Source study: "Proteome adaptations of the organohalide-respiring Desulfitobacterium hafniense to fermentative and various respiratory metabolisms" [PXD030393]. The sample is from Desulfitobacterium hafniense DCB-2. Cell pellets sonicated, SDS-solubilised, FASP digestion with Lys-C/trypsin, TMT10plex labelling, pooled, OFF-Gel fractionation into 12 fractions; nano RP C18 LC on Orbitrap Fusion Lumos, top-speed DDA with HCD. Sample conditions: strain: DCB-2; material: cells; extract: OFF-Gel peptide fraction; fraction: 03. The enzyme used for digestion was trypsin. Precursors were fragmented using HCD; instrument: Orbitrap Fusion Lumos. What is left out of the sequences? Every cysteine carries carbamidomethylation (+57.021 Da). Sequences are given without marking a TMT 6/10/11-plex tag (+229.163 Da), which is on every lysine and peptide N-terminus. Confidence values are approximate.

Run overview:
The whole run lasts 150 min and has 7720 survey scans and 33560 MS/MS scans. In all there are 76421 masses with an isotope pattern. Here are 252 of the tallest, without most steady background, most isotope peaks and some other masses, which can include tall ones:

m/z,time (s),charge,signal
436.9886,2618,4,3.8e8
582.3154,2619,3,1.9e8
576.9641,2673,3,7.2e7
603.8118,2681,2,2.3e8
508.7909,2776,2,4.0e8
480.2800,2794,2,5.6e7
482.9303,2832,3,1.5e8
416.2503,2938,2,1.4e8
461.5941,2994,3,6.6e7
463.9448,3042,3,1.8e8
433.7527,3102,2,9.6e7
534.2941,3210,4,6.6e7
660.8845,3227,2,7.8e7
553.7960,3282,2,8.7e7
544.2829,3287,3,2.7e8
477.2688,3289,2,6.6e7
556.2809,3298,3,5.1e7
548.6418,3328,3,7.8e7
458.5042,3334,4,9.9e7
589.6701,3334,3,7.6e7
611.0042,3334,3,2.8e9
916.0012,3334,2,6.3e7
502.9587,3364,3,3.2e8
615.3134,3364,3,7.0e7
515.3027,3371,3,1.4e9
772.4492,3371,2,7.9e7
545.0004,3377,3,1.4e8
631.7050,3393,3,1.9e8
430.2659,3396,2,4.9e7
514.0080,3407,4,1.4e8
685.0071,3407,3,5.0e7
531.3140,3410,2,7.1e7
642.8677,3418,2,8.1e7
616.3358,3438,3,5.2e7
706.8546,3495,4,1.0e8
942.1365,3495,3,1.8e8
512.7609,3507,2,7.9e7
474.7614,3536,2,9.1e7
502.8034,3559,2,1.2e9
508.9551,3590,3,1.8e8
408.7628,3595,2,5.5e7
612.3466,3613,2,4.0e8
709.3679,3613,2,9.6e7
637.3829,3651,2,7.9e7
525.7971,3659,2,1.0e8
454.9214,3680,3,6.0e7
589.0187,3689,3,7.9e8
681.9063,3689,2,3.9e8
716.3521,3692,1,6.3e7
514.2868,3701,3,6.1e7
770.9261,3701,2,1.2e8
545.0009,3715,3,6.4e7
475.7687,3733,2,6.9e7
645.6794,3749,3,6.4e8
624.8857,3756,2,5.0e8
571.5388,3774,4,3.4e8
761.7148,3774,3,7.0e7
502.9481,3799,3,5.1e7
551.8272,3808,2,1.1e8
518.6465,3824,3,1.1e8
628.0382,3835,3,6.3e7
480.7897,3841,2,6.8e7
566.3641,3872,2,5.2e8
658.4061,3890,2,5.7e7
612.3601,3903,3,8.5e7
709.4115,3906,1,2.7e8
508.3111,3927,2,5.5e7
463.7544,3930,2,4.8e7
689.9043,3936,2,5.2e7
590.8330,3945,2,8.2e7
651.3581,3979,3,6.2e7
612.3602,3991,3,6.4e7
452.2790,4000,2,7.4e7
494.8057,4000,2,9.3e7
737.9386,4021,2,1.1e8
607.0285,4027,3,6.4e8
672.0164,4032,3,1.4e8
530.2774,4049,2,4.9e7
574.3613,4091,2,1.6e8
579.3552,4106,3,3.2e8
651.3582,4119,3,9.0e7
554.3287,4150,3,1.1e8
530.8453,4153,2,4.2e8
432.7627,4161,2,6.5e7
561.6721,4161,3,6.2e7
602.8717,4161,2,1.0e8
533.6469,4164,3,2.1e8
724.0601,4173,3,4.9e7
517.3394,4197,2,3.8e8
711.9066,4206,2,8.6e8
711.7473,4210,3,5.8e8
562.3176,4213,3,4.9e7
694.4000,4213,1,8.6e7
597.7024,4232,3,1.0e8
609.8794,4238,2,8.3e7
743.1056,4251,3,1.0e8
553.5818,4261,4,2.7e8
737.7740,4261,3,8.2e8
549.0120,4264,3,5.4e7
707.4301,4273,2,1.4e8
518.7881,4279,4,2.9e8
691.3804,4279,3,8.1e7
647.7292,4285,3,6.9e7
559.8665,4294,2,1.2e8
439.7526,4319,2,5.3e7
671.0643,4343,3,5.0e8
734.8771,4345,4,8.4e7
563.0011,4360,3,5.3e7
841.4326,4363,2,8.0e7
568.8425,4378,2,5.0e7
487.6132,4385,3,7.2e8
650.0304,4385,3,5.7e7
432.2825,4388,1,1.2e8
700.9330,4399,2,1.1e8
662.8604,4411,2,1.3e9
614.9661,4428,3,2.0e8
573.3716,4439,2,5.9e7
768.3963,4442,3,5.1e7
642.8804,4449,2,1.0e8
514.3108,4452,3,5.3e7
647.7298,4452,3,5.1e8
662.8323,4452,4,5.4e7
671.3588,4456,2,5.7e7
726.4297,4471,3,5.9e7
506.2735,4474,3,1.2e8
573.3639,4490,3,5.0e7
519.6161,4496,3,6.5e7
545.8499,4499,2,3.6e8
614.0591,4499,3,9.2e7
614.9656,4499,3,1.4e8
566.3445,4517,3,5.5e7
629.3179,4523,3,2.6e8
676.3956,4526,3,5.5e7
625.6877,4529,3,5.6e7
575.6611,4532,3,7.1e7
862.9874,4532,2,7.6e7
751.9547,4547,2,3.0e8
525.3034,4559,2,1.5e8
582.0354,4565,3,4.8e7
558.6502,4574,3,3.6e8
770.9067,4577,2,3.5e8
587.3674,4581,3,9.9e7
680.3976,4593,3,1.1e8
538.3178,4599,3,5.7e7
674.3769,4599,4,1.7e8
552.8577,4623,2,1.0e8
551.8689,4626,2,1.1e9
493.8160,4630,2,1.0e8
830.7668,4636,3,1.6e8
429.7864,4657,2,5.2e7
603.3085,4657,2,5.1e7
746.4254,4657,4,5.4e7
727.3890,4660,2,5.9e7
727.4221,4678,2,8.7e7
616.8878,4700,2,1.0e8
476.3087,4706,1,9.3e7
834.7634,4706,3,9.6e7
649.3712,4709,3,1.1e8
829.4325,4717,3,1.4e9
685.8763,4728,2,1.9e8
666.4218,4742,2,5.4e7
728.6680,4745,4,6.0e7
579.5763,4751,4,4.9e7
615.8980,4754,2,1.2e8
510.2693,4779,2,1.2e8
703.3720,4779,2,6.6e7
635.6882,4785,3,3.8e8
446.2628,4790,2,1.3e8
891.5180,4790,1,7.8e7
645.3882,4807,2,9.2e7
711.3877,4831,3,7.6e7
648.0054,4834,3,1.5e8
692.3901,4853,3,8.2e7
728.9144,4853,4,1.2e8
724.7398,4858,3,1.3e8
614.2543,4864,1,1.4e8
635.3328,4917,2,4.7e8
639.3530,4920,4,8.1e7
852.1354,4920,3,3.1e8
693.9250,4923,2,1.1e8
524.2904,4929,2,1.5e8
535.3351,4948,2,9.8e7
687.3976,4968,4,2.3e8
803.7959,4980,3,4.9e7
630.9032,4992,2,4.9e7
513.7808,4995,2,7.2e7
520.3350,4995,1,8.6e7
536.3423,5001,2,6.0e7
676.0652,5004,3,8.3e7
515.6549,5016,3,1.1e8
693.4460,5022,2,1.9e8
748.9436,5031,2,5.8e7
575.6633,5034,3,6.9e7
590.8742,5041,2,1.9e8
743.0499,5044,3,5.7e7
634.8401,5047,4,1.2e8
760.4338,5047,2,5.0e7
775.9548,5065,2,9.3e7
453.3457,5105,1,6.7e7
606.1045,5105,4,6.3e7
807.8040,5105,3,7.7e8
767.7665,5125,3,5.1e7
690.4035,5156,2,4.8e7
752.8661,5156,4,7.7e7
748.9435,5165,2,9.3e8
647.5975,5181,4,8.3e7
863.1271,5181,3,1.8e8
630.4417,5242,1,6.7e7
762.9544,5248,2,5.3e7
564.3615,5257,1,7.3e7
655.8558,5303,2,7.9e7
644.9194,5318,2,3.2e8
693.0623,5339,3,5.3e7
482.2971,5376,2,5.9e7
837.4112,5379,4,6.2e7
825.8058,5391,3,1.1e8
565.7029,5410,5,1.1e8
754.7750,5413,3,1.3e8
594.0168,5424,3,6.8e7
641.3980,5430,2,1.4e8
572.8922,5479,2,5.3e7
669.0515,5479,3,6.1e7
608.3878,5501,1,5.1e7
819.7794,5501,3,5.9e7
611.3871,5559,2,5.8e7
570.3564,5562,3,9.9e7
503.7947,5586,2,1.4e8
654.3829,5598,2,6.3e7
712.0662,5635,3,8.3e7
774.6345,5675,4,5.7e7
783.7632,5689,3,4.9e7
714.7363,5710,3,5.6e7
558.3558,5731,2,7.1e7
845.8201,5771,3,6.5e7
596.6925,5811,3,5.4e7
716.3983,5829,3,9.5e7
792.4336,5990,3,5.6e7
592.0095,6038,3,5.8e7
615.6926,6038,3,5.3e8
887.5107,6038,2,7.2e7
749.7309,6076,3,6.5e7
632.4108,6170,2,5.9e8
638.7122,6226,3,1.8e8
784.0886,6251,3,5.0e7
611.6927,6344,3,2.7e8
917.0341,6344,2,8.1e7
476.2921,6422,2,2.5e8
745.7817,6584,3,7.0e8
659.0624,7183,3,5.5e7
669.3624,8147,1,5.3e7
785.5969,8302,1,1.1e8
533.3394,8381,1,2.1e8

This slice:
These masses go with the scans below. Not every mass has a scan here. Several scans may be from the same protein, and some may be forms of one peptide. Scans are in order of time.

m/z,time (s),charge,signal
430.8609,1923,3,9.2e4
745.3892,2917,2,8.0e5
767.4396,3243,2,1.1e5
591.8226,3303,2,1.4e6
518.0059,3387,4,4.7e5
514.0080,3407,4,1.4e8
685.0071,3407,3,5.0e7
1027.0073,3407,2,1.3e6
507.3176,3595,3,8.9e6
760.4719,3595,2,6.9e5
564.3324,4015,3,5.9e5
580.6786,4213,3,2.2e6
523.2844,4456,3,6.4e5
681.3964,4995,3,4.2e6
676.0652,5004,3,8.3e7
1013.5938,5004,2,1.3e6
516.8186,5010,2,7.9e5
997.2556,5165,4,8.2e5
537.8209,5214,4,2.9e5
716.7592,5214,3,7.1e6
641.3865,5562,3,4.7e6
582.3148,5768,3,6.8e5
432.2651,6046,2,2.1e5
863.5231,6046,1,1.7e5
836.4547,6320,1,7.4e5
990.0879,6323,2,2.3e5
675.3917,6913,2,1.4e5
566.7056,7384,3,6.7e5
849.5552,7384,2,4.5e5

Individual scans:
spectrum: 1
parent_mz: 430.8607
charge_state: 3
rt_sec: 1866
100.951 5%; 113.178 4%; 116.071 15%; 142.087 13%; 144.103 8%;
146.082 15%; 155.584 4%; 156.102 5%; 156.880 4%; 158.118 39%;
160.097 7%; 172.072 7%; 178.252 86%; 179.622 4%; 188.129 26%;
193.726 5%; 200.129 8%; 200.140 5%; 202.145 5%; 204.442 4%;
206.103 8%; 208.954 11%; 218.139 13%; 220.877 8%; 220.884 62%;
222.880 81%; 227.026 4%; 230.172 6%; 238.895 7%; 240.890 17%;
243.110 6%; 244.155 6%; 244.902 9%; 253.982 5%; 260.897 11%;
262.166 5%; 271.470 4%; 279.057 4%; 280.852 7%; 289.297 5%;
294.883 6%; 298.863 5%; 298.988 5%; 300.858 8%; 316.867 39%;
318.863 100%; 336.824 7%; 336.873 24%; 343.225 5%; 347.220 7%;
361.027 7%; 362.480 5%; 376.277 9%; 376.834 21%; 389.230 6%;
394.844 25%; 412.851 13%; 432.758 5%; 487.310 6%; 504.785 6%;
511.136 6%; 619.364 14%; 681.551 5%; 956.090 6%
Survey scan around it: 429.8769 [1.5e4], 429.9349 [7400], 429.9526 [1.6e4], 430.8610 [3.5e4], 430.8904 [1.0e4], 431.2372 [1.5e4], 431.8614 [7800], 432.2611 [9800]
Match: unassigned

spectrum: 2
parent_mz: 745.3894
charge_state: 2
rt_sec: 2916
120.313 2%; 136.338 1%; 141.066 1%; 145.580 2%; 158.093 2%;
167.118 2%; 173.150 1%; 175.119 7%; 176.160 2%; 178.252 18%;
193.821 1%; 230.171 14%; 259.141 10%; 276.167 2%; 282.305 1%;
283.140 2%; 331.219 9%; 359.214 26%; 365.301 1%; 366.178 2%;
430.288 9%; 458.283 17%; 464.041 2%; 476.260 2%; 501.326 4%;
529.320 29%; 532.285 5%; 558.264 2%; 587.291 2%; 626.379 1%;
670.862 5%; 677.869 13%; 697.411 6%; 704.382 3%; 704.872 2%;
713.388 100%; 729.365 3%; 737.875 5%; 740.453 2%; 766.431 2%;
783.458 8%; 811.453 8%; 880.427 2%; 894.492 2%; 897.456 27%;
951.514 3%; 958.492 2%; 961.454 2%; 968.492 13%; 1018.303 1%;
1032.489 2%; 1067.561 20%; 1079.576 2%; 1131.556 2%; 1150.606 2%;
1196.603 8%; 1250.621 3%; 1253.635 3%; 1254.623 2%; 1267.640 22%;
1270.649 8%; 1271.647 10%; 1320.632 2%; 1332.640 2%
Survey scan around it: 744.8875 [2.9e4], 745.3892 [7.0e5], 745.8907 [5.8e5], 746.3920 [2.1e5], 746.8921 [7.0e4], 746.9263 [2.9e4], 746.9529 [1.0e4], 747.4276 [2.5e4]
Match: EVAPANM[Oxidation]GQATR (confidence 0.99)
From: tRNA uridine 5-carboxymethylaminomethyl modification enzyme MnmG (mnmG, B8G0L2)
Peak assignments:
* 158.093 = y1-17
* 175.119 = y1
* 230.171 = tag ion
* 259.141 = y2-17
* 276.167 = y2
* 283.140 = internal PAN
* 331.219 = a1
* 359.214 = b1
* 430.288 = a2
* 458.283 = b2
* 501.326 = a3
* 529.320 = b3
* 532.285 = y5
* 626.379 = b4
* 697.411 = b5
* 713.388 = parent-64^2+
* 729.365 = y7-64
* 783.458 = a6
* 811.453 = b6
* 894.492 = b7-64
* 897.456 = y9-64
* 951.514 = b8-64
* 958.492 = b7
* 961.454 = y9
* 968.492 = y10-64
* 1032.489 = y10
* 1067.561 = y11-64
* 1079.576 = b9-64
* 1131.556 = y11
* 1150.606 = b10-64
* 1196.603 = b10-18

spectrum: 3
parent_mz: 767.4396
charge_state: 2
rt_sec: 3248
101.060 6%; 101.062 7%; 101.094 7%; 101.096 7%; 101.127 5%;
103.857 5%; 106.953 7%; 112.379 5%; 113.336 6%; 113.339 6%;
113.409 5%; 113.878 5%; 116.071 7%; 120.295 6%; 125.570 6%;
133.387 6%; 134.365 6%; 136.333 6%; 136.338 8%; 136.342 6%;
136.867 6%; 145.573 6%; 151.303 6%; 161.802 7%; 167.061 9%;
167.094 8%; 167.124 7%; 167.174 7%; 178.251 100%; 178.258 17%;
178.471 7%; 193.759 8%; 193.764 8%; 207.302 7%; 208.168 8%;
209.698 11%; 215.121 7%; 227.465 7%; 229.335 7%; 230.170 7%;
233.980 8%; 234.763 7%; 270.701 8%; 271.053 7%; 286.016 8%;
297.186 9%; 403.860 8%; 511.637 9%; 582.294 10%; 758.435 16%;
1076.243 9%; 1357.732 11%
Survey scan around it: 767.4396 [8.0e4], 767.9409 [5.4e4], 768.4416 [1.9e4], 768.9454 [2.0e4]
Match: none found

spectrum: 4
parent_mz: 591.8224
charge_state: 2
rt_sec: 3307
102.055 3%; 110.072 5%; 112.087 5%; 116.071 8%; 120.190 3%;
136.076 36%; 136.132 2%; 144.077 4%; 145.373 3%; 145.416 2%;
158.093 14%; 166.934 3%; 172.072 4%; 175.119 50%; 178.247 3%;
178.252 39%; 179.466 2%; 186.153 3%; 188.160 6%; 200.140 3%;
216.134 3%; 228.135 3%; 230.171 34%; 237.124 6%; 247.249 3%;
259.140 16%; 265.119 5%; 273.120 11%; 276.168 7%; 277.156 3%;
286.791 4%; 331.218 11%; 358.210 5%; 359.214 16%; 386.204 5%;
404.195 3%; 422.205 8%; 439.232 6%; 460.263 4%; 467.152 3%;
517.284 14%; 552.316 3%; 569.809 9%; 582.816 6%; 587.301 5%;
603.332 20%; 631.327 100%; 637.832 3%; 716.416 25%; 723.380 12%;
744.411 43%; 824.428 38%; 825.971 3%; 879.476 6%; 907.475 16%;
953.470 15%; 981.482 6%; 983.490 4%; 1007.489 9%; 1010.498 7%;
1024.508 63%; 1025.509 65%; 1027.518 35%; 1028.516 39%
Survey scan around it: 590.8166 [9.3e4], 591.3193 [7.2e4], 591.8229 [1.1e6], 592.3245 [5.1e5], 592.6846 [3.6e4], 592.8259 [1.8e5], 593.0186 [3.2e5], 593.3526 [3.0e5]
Match: ETGNIYTR (confidence 0.99)
From: O-acetylhomoserine/O-acetylserine sulfhydrylase (Dhaf_1146, B8G0Z0)
Peak assignments:
* 102.055 = E immonium
* 112.087 = R-17 immonium
* 136.076 = Y immonium
* 144.077 = internal GN-28
* 158.093 = y1-17
* 172.072 = internal GN
* 175.119 = y1
* 200.140 = internal NI-28
* 228.135 = internal NI
* 230.171 = tag ion
* 237.124 = internal YT-28
* 259.140 = y2-17
* 265.119 = internal YT
* 273.120 = internal TGN
* 276.168 = y2
* 277.156 = internal IY
* 331.218 = a1
* 359.214 = b1
* 386.204 = internal TGNI
* 422.205 = y3-17
* 439.232 = y3
* 460.263 = b2
* 517.284 = b3
* 552.316 = y4
* 582.816 = parent-18^2+
* 603.332 = a4
* 631.327 = b4
* 716.416 = a5
* 723.380 = y6
* 744.411 = b5
* 824.428 = y7
* 879.476 = a6
* 907.475 = b6

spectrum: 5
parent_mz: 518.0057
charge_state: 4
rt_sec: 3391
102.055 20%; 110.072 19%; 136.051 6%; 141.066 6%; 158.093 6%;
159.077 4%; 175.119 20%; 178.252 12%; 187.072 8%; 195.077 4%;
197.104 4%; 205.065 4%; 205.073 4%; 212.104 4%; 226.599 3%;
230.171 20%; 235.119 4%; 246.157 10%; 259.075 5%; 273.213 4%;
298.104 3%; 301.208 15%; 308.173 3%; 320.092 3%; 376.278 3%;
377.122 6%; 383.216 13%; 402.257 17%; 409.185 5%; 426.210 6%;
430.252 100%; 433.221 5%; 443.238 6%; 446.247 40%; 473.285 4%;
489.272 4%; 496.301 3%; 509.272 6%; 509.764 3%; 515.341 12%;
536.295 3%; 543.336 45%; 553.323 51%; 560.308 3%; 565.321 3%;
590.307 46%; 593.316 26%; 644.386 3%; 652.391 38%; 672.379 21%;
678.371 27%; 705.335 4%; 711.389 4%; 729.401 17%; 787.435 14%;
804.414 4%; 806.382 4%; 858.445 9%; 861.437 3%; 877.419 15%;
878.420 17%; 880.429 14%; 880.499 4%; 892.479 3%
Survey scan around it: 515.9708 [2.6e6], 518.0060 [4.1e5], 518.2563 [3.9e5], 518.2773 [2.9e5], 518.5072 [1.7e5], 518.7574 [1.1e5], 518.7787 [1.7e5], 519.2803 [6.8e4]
Match: AEIEGEM[Oxidation]GDSH[Oxidation]VGLHAR (confidence 0.75)
From: Protein RecA (recA, B8G068), if the peptide is right
Peak assignments:
* 102.055 = E immonium
* 110.072 = H immonium
* 158.093 = y1-17
* 159.077 = internal EG-28
* 175.119 = y1
* 187.072 = internal EG
* 205.065 = internal M[Oxidation]G
* 230.171 = tag ion
* 246.157 = y2
* 273.213 = a1
* 301.208 = b1
* 308.173 = internal GLH
* 320.092 = internal M[Oxidation]GD
* 383.216 = y3
* 402.257 = a2
* 430.252 = b2
* 496.301 = y4
* 515.341 = a3
* 536.295 = y5-17
* 543.336 = b3
* 553.323 = y5
* 644.386 = a4
* 652.391 = y6
* 672.379 = b4
* 711.389 = b5-18
* 729.401 = b5
* 858.445 = b6
* 892.479 = y8

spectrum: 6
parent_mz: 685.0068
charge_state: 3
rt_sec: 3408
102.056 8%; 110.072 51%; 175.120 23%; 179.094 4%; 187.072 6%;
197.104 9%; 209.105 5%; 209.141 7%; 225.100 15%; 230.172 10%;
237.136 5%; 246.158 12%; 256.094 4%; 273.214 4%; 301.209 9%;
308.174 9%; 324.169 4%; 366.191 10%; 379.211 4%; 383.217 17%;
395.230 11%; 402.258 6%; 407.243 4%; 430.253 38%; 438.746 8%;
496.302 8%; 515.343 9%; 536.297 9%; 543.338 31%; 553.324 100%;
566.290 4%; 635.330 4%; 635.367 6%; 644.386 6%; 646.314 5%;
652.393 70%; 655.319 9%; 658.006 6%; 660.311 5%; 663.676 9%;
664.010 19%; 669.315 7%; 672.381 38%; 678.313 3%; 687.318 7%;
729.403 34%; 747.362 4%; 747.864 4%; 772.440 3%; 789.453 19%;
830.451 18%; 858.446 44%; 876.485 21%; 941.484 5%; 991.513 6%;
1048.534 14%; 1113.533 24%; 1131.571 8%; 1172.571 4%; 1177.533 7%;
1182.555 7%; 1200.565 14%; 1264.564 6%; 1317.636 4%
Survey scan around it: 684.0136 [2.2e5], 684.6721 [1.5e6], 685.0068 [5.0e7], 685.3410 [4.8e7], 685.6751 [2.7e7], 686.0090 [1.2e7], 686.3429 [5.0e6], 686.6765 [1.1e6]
Match: AEIEGEM[Oxidation]GDSHVGLHAR (confidence 0.99)
From: Protein RecA (recA, B8G068)
Peak assignments:
* 102.056 = E immonium
* 110.072 = H immonium
* 175.120 = y1
* 187.072 = internal EG
* 197.104 = internal SH-28
* 209.105 = internal HA
* 209.141 = internal HV-28
* 225.100 = internal SH
* 230.172 = tag ion
* 237.136 = internal HV
* 246.158 = y2
* 273.214 = a1
* 301.209 = b1
* 308.174 = internal GLH
* 324.169 = internal SHV
* 366.191 = y3-17
* 379.211 = internal GLHA
* 383.217 = y3
* 395.230 = y7^2+
* 402.258 = a2
* 407.243 = internal HVGL
* 430.253 = b2
* 438.746 = y8^2+
* 496.302 = y4
* 515.343 = a3
* 536.297 = y5-17
* 543.338 = b3
* 553.324 = y5
* 635.367 = y6-17
* 644.386 = a4
* 652.393 = y6
* 663.676 = parent-64^3+
* 664.010 = parent-64^3+ isotope
* 672.381 = b4
* 729.403 = b5
* 789.453 = y7
* 830.451 = a6
* 858.446 = b6
* 876.485 = y8
* 941.484 = b7-64
* 991.513 = y9
* 1048.534 = y10
* 1113.533 = b9-64
* 1131.571 = y11-64
* 1177.533 = b9
* 1200.565 = b10-64
* 1264.564 = b10
* 1317.636 = y13-64

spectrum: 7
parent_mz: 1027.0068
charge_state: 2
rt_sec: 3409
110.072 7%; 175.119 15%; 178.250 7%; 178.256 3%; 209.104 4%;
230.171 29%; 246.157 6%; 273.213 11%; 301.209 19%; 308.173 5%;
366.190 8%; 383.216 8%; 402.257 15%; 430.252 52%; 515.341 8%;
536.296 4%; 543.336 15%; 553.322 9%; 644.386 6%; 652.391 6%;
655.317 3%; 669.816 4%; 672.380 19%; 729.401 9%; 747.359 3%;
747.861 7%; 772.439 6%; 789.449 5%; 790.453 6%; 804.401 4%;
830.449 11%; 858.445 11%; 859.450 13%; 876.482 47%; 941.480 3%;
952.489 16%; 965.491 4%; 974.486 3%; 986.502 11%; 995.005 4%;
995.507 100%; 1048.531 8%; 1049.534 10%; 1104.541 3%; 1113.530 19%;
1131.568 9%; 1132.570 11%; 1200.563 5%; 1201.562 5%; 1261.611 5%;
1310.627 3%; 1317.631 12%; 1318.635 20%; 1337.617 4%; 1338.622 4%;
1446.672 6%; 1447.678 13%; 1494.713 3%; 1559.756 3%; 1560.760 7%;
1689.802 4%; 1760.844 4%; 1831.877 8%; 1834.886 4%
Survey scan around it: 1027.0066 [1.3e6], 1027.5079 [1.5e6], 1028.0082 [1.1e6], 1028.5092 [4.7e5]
The same neutral mass as scan 6, in a different charge state and at about the same time. Shared peaks include scan 6's y1, y2, y3, y5, y6, y7, y8 and y10.
Match: AEIEGEM[Oxidation]GDSHVGLHAR (confidence 0.99)
From: Protein RecA (recA, B8G068)
Peak assignments:
* 110.072 = H immonium
* 175.119 = y1
* 209.104 = internal HA
* 230.171 = tag ion
* 246.157 = y2
* 273.213 = a1
* 301.209 = b1
* 308.173 = internal GLH
* 366.190 = y3-17
* 383.216 = y3
* 402.257 = a2
* 430.252 = b2
* 515.341 = a3
* 536.296 = y5-17
* 543.336 = b3
* 553.322 = y5
* 644.386 = a4
* 652.391 = y6
* 672.380 = b4
* 729.401 = b5
* 789.449 = y7
* 830.449 = a6
* 858.445 = b6
* 859.450 = y8-17
* 876.482 = y8
* 941.480 = b7-64
* 974.486 = y9-17
* 995.005 = parent-64^2+
* 1048.531 = y10
* 1049.534 = y10 isotope
* 1113.530 = b9-64
* 1131.568 = y11-64
* 1132.570 = y11-64 isotope
* 1200.563 = b10-64
* 1201.562 = b10-64 isotope
* 1317.631 = y13-64
* 1337.617 = b11-64
* 1338.622 = b11-64 isotope
* 1446.672 = y14-64
* 1559.756 = y15-64

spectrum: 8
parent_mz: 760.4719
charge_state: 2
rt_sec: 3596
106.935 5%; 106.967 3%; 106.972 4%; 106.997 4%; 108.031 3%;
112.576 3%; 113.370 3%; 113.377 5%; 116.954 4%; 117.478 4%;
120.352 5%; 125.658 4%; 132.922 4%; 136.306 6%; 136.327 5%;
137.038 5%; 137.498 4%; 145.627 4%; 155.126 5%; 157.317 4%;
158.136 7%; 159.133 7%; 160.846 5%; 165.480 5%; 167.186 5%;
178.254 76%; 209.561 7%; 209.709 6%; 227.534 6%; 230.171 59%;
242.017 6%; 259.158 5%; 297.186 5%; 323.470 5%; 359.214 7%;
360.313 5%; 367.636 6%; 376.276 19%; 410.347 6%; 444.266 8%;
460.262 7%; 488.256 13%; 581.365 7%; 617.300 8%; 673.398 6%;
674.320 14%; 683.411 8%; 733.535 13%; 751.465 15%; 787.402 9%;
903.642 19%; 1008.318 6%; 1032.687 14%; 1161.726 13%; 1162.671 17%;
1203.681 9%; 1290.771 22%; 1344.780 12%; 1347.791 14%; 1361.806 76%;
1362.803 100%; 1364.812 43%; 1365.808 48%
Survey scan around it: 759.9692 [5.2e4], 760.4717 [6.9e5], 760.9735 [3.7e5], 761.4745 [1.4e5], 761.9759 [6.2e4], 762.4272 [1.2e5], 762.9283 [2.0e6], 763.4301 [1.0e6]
Match: EEEGLKK (confidence 0.99)
From: L-aspartate oxidase (Dhaf_0157, B8FZE2)
Peak assignments:
* 230.171 = tag ion
* 359.214 = b1
* 376.276 = y1
* 460.262 = a2
* 488.256 = b2
* 581.365 = y6^2+
* 617.300 = b3
* 674.320 = b4
* 733.535 = y2
* 751.465 = parent-18^2+
* 787.402 = b5
* 903.642 = y4
* 1032.687 = y5
* 1161.726 = y6

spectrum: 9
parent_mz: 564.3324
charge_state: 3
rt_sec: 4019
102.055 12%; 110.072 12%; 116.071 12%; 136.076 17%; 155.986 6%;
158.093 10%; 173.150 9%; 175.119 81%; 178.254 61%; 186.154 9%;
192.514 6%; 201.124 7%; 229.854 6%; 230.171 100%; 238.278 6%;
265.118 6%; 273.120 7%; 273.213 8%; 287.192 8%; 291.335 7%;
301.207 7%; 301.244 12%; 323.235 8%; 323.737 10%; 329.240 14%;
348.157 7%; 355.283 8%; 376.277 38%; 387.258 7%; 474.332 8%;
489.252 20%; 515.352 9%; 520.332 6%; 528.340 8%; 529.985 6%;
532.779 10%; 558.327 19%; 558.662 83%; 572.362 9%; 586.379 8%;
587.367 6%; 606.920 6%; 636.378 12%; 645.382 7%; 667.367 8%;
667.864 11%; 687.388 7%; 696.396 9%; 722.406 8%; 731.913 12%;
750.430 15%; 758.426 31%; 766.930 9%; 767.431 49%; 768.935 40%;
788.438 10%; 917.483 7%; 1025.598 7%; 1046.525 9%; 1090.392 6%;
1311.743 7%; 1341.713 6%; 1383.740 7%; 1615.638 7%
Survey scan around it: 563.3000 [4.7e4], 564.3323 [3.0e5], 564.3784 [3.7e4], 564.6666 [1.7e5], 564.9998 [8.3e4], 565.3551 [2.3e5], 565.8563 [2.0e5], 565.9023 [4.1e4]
Match: ATGLSEEEIRK (confidence 0.75)
From: Putative transposase YhgA family protein (Dhaf_3166, B8G1D6), if the peptide is right
Peak assignments:
* 102.055 = E immonium
* 230.171 = tag ion
* 273.213 = a1
* 301.207 = b1
* 323.235 = y3^2+
* 376.277 = y1
* 515.352 = y2-17
* 558.327 = parent-18^3+
* 572.362 = b4
* 788.438 = b6
* 917.483 = b7
* 1046.525 = b8

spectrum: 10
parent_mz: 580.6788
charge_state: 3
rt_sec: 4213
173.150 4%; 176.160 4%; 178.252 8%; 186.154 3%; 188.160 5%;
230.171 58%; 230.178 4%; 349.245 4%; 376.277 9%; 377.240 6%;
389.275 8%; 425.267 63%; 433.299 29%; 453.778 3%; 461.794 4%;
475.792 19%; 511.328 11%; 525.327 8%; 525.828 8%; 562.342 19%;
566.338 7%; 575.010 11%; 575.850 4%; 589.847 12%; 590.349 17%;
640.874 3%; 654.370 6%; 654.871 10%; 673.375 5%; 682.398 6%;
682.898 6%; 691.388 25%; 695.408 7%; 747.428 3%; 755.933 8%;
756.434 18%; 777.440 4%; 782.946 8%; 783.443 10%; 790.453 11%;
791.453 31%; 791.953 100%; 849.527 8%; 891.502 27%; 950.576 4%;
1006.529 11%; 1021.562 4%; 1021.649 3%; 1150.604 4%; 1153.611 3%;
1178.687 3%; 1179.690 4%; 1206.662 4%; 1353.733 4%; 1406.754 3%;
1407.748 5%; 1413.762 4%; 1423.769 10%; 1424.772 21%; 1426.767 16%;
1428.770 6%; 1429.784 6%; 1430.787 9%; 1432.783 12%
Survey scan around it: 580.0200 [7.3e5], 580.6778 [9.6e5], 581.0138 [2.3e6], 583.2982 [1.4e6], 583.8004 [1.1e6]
Match: FKDTVEEGK (confidence 0.99)
From: Uncharacterized protein (Dhaf_0742, B8FW20)
Peak assignments:
* 230.171 = tag ion
* 349.245 = a1
* 376.277 = y1
* 377.240 = b1
* 425.267 = b3^2+
* 433.299 = y2
* 475.792 = b4^2+
* 525.327 = b5^2+
* 525.828 = b5^2+ isotope
* 562.342 = y3
* 589.847 = b6^2+
* 590.349 = b6^2+ isotope
* 654.370 = b7^2+
* 673.375 = y4-18
* 682.398 = y8^2+
* 682.898 = y8^2+ isotope
* 691.388 = y4
* 790.453 = y5
* 849.527 = b3
* 891.502 = y6
* 950.576 = b4
* 1006.529 = y7
* 1178.687 = b6
* 1179.690 = b6 isotope

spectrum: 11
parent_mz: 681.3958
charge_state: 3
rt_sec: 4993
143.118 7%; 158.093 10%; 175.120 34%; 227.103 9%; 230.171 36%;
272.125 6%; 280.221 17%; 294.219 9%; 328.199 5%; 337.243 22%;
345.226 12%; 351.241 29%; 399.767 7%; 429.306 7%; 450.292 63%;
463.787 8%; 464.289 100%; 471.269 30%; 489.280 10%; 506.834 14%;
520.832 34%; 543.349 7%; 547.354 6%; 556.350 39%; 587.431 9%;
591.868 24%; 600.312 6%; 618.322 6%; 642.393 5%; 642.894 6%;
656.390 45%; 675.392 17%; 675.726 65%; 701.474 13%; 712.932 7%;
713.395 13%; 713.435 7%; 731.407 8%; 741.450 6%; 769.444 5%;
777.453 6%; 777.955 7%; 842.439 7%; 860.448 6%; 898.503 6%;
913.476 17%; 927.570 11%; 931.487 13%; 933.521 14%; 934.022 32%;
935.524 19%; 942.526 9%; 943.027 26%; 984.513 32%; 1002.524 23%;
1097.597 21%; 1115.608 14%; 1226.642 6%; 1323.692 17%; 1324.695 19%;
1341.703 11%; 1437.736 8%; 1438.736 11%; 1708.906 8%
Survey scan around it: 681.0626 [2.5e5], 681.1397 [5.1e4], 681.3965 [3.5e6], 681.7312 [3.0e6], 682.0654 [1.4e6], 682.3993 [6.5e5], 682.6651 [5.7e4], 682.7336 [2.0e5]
Match: not identified

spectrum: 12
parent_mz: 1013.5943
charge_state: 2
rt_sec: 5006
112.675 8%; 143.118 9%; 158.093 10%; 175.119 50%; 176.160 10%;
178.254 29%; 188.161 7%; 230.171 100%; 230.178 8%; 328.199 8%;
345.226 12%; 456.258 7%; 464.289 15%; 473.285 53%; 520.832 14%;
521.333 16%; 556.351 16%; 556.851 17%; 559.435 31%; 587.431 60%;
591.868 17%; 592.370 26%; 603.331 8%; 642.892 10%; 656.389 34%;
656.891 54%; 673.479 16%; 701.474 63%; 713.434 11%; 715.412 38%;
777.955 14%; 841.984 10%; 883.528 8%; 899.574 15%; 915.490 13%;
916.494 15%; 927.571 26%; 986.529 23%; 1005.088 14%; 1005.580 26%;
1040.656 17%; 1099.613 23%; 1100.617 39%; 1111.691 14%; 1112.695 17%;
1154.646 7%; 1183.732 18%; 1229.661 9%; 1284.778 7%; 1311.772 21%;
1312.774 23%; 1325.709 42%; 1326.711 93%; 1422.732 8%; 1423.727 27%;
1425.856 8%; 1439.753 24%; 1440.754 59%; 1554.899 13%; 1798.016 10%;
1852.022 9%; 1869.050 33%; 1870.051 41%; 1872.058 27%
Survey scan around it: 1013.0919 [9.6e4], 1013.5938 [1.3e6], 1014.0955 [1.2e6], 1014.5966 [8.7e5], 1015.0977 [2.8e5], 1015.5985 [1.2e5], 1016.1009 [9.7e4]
Match: KNPEIAAEIEQGIR (confidence 0.99)
From: Protein RecA (recA, B8G068)
Peak assignments:
* 158.093 = y1-17
* 175.119 = y1
* 230.171 = tag ion
* 328.199 = y3-17
* 345.226 = y3
* 456.258 = y4-17
* 473.285 = y4
* 559.435 = a1
* 587.431 = b1
* 591.868 = b7^2+
* 656.389 = b8^2+
* 656.891 = b8^2+ isotope
* 673.479 = a2
* 701.474 = b2
* 715.412 = y6
* 899.574 = a4
* 915.490 = y8
* 916.494 = y8 isotope
* 927.571 = b4
* 986.529 = y9
* 1005.088 = parent-17^2+
* 1040.656 = b5
* 1099.613 = y10
* 1111.691 = b6
* 1112.695 = b6 isotope
* 1311.772 = b8
* 1312.774 = b8 isotope
* 1325.709 = y12
* 1422.732 = y13-17
* 1439.753 = y13

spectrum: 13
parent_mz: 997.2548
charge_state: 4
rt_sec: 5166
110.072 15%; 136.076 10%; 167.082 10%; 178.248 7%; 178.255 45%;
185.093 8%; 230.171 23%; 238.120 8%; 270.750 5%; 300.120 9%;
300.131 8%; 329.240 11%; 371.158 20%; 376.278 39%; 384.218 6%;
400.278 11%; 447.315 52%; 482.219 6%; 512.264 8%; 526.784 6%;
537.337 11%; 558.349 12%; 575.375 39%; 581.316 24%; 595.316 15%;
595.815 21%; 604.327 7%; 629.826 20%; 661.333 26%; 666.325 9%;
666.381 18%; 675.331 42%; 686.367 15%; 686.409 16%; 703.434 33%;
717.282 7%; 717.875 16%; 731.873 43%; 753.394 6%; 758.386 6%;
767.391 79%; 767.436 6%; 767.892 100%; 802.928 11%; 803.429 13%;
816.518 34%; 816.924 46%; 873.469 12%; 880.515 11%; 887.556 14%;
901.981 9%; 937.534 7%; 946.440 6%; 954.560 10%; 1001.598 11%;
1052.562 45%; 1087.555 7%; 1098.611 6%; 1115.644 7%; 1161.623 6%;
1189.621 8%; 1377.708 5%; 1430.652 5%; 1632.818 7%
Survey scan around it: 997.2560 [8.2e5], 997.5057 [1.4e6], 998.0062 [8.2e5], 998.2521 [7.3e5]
Match: VAHETLGDHCLAVIGASETM[Oxidation]PSADYNNALQQAK (confidence 0.99)
From: ExsB family protein (Dhaf_1385, B8G2C3)
Peak assignments:
* 110.072 = H immonium
* 136.076 = Y immonium
* 167.082 = internal PS-18
* 185.093 = internal PS
* 230.171 = tag ion
* 300.131 = internal NNA
* 329.240 = b1
* 371.158 = internal PSAD
* 376.278 = y1
* 384.218 = b5^2+
* 400.278 = b2
* 447.315 = y2
* 482.219 = internal HCLA
* 526.784 = b8^2+
* 537.337 = b3
* 558.349 = y3-17
* 575.375 = y3
* 595.316 = b9^2+
* 595.815 = b9^2+ isotope
* 666.325 = b10-18^2+
* 666.381 = b4
* 675.331 = b10^2+
* 686.409 = y4-17
* 703.434 = y4
* 731.873 = b11^2+
* 758.386 = b12-18^2+
* 767.391 = b12^2+
* 767.436 = b5
* 767.892 = y12-17^2+
* 816.518 = y5
* 816.924 = b13^2+
* 873.469 = b14^2+
* 880.515 = b6
* 887.556 = y6
* 901.981 = b15^2+
* 937.534 = b7
* 1001.598 = y7
* 1052.562 = b8
* 1098.611 = y8-17
* 1115.644 = y8
* 1161.623 = a9
* 1189.621 = b9

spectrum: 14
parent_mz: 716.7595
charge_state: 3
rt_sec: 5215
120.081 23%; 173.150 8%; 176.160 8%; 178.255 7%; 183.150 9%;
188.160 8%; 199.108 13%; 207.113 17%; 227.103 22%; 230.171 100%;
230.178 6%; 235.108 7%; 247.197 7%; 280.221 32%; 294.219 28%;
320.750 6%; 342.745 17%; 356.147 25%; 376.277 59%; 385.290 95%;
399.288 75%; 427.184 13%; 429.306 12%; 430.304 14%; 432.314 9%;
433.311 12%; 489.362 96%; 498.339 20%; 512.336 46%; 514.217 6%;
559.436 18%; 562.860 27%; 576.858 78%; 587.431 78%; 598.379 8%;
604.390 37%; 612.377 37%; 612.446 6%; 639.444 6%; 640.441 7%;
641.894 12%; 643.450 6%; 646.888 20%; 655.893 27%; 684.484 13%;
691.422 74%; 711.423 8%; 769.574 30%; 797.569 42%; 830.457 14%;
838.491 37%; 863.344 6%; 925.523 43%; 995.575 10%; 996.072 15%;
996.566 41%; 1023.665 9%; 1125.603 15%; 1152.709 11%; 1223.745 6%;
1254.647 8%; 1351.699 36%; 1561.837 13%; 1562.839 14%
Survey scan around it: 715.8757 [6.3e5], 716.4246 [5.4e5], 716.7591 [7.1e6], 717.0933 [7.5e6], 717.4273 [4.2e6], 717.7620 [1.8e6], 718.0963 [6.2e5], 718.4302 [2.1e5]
Match: KPIPEEASFSDLK (confidence 0.99)
From: DUF1573 domain-containing protein (Dhaf_0391, B8G1T5)
Peak assignments:
* 120.081 = F immonium
* 199.108 = internal PE-28
* 207.113 = internal SF-28
* 227.103 = internal PE
* 230.171 = tag ion
* 235.108 = internal SF
* 294.219 = b1^2+
* 342.745 = b2^2+
* 356.147 = internal PEE
* 376.277 = y1
* 399.288 = b3^2+
* 427.184 = internal PEEA
* 489.362 = y2
* 512.336 = b5^2+
* 514.217 = internal PEEAS
* 559.436 = a1
* 576.858 = b6^2+
* 587.431 = b1
* 604.390 = y3
* 612.377 = b7^2+
* 646.888 = b8-18^2+
* 655.893 = b8^2+
* 684.484 = b2
* 691.422 = y4
* 769.574 = a3
* 797.569 = b3
* 830.457 = b11^2+
* 838.491 = y5
* 925.523 = y6
* 996.566 = y7
* 1023.665 = b5
* 1125.603 = y8
* 1152.709 = b6
* 1223.745 = b7
* 1254.647 = y9
* 1351.699 = y10
* 1561.837 = y12
* 1562.839 = y12 isotope

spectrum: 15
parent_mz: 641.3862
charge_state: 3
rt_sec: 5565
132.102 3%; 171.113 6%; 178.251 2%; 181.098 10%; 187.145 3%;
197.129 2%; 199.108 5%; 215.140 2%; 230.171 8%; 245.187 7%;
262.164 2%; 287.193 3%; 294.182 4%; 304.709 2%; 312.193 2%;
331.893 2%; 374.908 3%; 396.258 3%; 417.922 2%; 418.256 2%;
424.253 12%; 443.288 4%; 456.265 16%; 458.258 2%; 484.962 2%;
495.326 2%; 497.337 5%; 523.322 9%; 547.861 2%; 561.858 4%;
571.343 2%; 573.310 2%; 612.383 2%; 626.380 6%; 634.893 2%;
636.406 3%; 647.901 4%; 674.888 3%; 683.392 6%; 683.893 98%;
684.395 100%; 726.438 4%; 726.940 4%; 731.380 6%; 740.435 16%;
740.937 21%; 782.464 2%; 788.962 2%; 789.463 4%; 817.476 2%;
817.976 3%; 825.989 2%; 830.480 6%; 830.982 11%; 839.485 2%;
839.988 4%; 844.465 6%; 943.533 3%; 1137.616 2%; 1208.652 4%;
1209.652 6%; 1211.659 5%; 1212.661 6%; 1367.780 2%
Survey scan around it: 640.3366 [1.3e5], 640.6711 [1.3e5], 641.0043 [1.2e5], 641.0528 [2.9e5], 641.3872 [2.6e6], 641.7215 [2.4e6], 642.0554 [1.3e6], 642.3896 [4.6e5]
Match: GHVIKEEDIPTLL (confidence 0.99)
From: Molybdopterin molybdenumtransferase (Dhaf_2761, B8FWH4)
Peak assignments:
* 132.102 = y1
* 171.113 = internal PT-28
* 181.098 = internal PT-18
* 187.145 = internal TL-28
* 197.129 = internal TL-18
* 199.108 = internal PT
* 215.140 = internal TL
* 230.171 = tag ion
* 245.187 = y2
* 262.164 = b3^2+
* 287.193 = b1
* 294.182 = internal IPT-18
* 312.193 = internal IPT
* 396.258 = a2
* 424.253 = b2
* 443.288 = y4
* 495.326 = a3
* 497.337 = b5^2+
* 523.322 = b3
* 561.858 = b6^2+
* 626.380 = b7^2+
* 636.406 = b4
* 674.888 = b8-18^2+
* 683.893 = b8^2+
* 684.395 = b8^2+ isotope
* 731.380 = internal KEED
* 740.435 = b9^2+
* 740.937 = b9^2+ isotope
* 788.962 = b10^2+
* 789.463 = b10^2+ isotope
* 830.480 = b11-18^2+
* 830.982 = b11-18^2+ isotope
* 839.485 = b11^2+

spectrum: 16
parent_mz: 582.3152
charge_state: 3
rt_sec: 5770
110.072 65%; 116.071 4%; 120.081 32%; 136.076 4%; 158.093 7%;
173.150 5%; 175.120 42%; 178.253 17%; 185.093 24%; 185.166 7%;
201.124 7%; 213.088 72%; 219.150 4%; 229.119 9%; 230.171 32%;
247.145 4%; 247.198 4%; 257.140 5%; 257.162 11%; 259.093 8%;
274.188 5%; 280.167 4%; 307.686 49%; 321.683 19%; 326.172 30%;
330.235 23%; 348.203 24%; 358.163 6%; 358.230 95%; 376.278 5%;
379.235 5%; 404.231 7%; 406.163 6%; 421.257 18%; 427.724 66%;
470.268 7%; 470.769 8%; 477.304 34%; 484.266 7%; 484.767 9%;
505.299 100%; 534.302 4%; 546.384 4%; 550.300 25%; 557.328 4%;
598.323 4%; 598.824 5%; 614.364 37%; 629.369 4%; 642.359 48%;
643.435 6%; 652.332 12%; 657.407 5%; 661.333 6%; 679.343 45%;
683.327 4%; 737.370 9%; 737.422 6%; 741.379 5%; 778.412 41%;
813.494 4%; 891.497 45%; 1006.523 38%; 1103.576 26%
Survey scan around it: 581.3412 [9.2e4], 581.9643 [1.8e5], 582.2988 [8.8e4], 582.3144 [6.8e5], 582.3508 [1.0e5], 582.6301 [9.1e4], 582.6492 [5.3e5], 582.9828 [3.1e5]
Match: QFHPDLVEEFVR (confidence 0.99)
From: Metal dependent phosphohydrolase (Dhaf_4405, B8FVK8)
Peak assignments:
* 110.072 = H immonium
* 120.081 = F immonium
* 158.093 = y1-17
* 175.120 = y1
* 185.093 = internal PD-28
* 201.124 = internal DL-28
* 213.088 = internal PD
* 219.150 = internal FV-28
* 229.119 = internal DL
* 230.171 = tag ion
* 247.145 = internal FV
* 257.162 = y2-17
* 259.093 = internal EE
* 274.188 = y2
* 321.683 = b3^2+
* 326.172 = internal PDL
* 330.235 = a1
* 358.163 = internal VEE
* 358.230 = b1
* 404.231 = y3-17
* 406.163 = internal EEF
* 421.257 = y3
* 427.724 = b5^2+
* 477.304 = a2
* 484.266 = b6^2+
* 505.299 = b2
* 550.300 = y4
* 598.323 = b8^2+
* 598.824 = b8^2+ isotope
* 614.364 = a3
* 642.359 = b3
* 661.333 = y5-18
* 679.343 = y5
* 683.327 = internal PDLVEE
* 778.412 = y6
* 891.497 = y7
* 1006.523 = y8
* 1103.576 = y9

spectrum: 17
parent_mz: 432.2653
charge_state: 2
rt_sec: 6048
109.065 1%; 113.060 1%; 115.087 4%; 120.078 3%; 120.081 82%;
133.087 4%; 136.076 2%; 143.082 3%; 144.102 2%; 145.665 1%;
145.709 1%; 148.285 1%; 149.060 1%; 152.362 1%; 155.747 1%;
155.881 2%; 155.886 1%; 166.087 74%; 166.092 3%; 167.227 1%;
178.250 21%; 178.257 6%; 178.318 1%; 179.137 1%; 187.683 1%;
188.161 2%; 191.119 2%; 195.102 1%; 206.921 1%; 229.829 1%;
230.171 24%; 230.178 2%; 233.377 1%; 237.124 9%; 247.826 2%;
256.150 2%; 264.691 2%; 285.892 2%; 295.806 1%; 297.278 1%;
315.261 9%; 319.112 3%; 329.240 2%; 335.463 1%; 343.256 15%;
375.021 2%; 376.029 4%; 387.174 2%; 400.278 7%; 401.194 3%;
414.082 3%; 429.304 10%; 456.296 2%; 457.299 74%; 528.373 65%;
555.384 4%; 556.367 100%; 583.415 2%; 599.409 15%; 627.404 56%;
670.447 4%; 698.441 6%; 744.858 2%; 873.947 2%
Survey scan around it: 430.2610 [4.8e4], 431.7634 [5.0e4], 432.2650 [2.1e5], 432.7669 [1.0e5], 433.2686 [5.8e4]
Match: LGGVAAF (confidence 0.98)
From: Protein RecA (recA, B8G068)
Peak assignments:
* 115.087 = internal AA-28
* 120.081 = F immonium
* 143.082 = internal AA
* 166.087 = y1
* 230.171 = tag ion
* 237.124 = y2
* 315.261 = a1
* 343.256 = b1
* 400.278 = b2
* 429.304 = a3
* 457.299 = b3
* 528.373 = a4
* 556.367 = b4
* 599.409 = a5
* 627.404 = b5
* 670.447 = a6
* 698.441 = b6

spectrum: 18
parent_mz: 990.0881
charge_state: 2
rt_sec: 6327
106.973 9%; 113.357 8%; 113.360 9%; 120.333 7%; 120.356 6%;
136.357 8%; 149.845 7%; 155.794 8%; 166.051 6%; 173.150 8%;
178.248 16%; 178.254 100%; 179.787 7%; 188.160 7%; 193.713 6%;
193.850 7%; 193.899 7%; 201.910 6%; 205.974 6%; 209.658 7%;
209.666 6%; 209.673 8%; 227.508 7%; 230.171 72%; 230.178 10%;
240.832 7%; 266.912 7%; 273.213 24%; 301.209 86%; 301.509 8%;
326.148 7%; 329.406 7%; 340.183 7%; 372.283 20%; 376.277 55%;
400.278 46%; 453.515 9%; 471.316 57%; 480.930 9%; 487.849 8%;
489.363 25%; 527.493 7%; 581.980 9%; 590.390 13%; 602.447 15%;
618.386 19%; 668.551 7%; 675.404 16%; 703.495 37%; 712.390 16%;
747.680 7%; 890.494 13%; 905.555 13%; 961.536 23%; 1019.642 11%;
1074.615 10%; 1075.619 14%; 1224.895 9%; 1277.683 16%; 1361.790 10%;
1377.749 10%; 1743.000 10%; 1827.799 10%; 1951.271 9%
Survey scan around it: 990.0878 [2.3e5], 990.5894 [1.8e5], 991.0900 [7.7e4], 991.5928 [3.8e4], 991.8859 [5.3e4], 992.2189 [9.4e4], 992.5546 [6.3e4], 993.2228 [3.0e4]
Match: AVAFGGTGAISDTLLK (confidence 0.99)
From: Putative cell wall binding repeat 2-containing protein (Dhaf_4482, B8FWI5)
Peak assignments:
* 230.171 = tag ion
* 273.213 = a1
* 301.209 = b1
* 372.283 = a2
* 376.277 = y1
* 400.278 = b2
* 471.316 = b3
* 489.363 = y2
* 590.390 = a4
* 602.447 = y3
* 618.386 = b4
* 675.404 = b5
* 703.495 = y4
* 890.494 = b8
* 905.555 = y6
* 961.536 = b9
* 1074.615 = b10
* 1361.790 = y12

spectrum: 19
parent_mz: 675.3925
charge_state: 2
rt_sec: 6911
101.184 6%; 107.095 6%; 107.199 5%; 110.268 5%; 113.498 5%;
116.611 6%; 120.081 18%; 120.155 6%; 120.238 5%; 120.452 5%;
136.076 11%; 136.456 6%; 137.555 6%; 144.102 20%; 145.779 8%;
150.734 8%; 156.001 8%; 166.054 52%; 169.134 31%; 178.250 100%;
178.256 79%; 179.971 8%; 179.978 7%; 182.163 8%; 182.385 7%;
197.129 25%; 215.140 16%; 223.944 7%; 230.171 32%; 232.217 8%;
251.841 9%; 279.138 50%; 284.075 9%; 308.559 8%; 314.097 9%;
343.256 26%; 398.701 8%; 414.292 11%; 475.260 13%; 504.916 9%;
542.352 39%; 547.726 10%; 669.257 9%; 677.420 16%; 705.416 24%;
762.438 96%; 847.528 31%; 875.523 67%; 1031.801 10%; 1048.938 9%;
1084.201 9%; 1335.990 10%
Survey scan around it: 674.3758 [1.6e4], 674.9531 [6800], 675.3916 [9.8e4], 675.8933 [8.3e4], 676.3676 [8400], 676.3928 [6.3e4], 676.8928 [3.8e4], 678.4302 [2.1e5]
Match: LAQYGLPVLM[Oxidation] (confidence 0.99)
From: Methionine synthase (Dhaf_2318, B8FTB5)
Peak assignments:
* 136.076 = Y immonium
* 166.054 = y1
* 215.140 = y2-64
* 230.171 = tag ion
* 279.138 = y2
* 343.256 = b1
* 414.292 = b2
* 475.260 = y4
* 542.352 = b3
* 677.420 = a4
* 705.416 = b4
* 762.438 = b5
* 847.528 = a6
* 875.523 = b6

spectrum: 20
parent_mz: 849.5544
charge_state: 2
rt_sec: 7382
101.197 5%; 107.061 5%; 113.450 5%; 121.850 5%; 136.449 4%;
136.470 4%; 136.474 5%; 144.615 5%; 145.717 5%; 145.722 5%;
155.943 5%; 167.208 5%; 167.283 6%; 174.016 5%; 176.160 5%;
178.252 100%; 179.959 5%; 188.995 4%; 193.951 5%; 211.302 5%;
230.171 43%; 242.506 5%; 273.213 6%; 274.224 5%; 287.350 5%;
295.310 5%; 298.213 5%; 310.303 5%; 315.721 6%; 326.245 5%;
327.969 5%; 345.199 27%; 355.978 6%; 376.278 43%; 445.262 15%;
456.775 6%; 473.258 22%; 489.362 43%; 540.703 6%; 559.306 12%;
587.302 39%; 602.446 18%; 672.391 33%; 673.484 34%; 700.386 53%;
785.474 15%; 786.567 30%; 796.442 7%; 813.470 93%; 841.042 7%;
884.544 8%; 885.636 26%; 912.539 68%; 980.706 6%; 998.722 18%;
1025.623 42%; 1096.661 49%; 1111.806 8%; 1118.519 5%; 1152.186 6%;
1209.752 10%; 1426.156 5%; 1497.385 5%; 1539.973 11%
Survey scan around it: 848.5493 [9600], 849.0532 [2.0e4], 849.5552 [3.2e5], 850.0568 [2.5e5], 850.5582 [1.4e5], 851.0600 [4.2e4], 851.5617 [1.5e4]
Match: DQNLLVLAILK (confidence 0.99)
From: Hypoxanthine phosphoribosyltransferase (Dhaf_1437, B8FNW6)
Peak assignments:
* 230.171 = tag ion
* 298.213 = internal LAI
* 326.245 = internal LLV
* 345.199 = b1
* 376.278 = y1
* 445.262 = a2
* 473.258 = b2
* 489.362 = y2
* 559.306 = a3
* 587.302 = b3
* 602.446 = y3
* 672.391 = a4
* 673.484 = y4
* 700.386 = b4
* 785.474 = a5
* 786.567 = y5
* 796.442 = b5-17
* 813.470 = b5
* 841.042 = parent-17^2+
* 884.544 = a6
* 885.636 = y6
* 912.539 = b6
* 998.722 = y7
* 1025.623 = b7
* 1096.661 = b8
* 1111.806 = y8
* 1209.752 = b9

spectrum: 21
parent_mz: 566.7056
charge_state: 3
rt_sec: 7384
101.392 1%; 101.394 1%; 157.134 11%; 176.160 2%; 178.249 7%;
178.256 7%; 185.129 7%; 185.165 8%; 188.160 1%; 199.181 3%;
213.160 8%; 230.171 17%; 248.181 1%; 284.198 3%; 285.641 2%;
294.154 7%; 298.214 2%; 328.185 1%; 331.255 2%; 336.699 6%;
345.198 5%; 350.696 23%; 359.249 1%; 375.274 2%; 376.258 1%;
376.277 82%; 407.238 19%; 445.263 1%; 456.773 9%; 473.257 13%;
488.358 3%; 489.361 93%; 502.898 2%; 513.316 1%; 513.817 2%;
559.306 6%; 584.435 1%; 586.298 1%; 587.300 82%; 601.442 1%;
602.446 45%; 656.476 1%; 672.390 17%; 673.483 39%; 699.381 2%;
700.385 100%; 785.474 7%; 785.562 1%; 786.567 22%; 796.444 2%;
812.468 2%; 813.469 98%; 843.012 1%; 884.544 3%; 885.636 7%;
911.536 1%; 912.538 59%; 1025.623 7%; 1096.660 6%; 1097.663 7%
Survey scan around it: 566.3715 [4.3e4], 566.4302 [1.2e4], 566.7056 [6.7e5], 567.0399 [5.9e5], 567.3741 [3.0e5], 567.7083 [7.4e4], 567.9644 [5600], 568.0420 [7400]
The same neutral mass as scan 20, in a different charge state and at about the same time. The peaks in common include scan 20's b7, b8, y1, y2, y3, y4, y5 and y6.
Match: DQNLLVLAILK (confidence 0.99)
From: Hypoxanthine phosphoribosyltransferase (Dhaf_1437, B8FNW6)
Peak assignments:
* 157.134 = internal LA-28
* 185.129 = internal LA
* 185.165 = internal LV-28
* 213.160 = internal LV
* 230.171 = tag ion
* 284.198 = internal VLA
* 298.214 = internal LAI
* 345.198 = b1
* 359.249 = y1-17
* 376.277 = y1
* 445.263 = a2
* 473.257 = b2
* 489.361 = y2
* 559.306 = a3
* 584.435 = y3-18
* 587.300 = b3
* 602.446 = y3
* 672.390 = a4
* 673.483 = y4
* 700.385 = b4
* 785.474 = a5
* 786.567 = y5
* 796.444 = b5-17
* 813.469 = b5
* 884.544 = a6
* 885.636 = y6
* 912.538 = b6
* 1025.623 = b7
* 1096.660 = b8
* 1097.663 = b8 isotope

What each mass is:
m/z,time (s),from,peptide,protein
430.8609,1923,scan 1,unknown,-
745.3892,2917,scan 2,EVAPANM[Oxidation]GQATR,mnmG
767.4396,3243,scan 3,unknown,-
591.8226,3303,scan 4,ETGNIYTR,O-acetylhomoserine/O-acetylserine sulfhydrylase (B8G0Z0)
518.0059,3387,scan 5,AEIEGEM[Oxidation]GDSH[Oxidation]VGLHAR (uncertain),"recA, if the peptide is right"
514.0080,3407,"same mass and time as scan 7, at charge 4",AEIEGEM[Oxidation]GDSHVGLHAR,recA
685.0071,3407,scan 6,AEIEGEM[Oxidation]GDSHVGLHAR,recA
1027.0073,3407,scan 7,AEIEGEM[Oxidation]GDSHVGLHAR,recA
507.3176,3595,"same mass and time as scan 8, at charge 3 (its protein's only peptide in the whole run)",EEEGLKK,L-aspartate oxidase (B8FZE2) (rests on one peptide)
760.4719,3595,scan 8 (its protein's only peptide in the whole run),EEEGLKK,L-aspartate oxidase (B8FZE2) (rests on one peptide)
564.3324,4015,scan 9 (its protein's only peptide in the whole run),ATGLSEEEIRK (uncertain),"Putative transposase YhgA family protein (B8G1D6), if the peptide is right (rests on one peptide)"
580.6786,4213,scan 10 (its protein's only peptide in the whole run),FKDTVEEGK,Uncharacterized protein (B8FW20) (rests on one peptide)
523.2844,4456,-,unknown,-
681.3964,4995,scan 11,unknown,-
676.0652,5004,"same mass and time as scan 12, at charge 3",KNPEIAAEIEQGIR,recA
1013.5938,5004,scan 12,KNPEIAAEIEQGIR,recA
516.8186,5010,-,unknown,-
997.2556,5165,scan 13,VAHETLGDHCLAVIGASETM[Oxidation]PSADYNNALQQAK,ExsB family protein (B8G2C3)
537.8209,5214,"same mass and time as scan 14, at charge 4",KPIPEEASFSDLK,DUF1573 domain-containing protein (B8G1T5)
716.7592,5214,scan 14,KPIPEEASFSDLK,DUF1573 domain-containing protein (B8G1T5)
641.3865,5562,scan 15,GHVIKEEDIPTLL,Molybdopterin molybdenumtransferase (B8FWH4)
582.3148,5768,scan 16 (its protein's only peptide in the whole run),QFHPDLVEEFVR,Metal dependent phosphohydrolase (B8FVK8) (rests on one peptide)
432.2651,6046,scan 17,LGGVAAF,recA
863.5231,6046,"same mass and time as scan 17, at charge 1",LGGVAAF,recA
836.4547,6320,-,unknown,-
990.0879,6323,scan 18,AVAFGGTGAISDTLLK,Putative cell wall binding repeat 2-containing protein (B8FWI5)
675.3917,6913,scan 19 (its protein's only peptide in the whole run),LAQYGLPVLM[Oxidation],Methionine synthase (B8FTB5) (rests on one peptide)
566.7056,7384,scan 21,DQNLLVLAILK,Hypoxanthine phosphoribosyltransferase (B8FNW6)
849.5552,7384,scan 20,DQNLLVLAILK,Hypoxanthine phosphoribosyltransferase (B8FNW6)

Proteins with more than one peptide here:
- Scans 6, 7, 12 and 17: 3 peptides of Protein RecA (recA, B8G068). These scans cover residues 87-93, 154-170 and 312-325 of its 346 residues. Scan 5 may belong here too.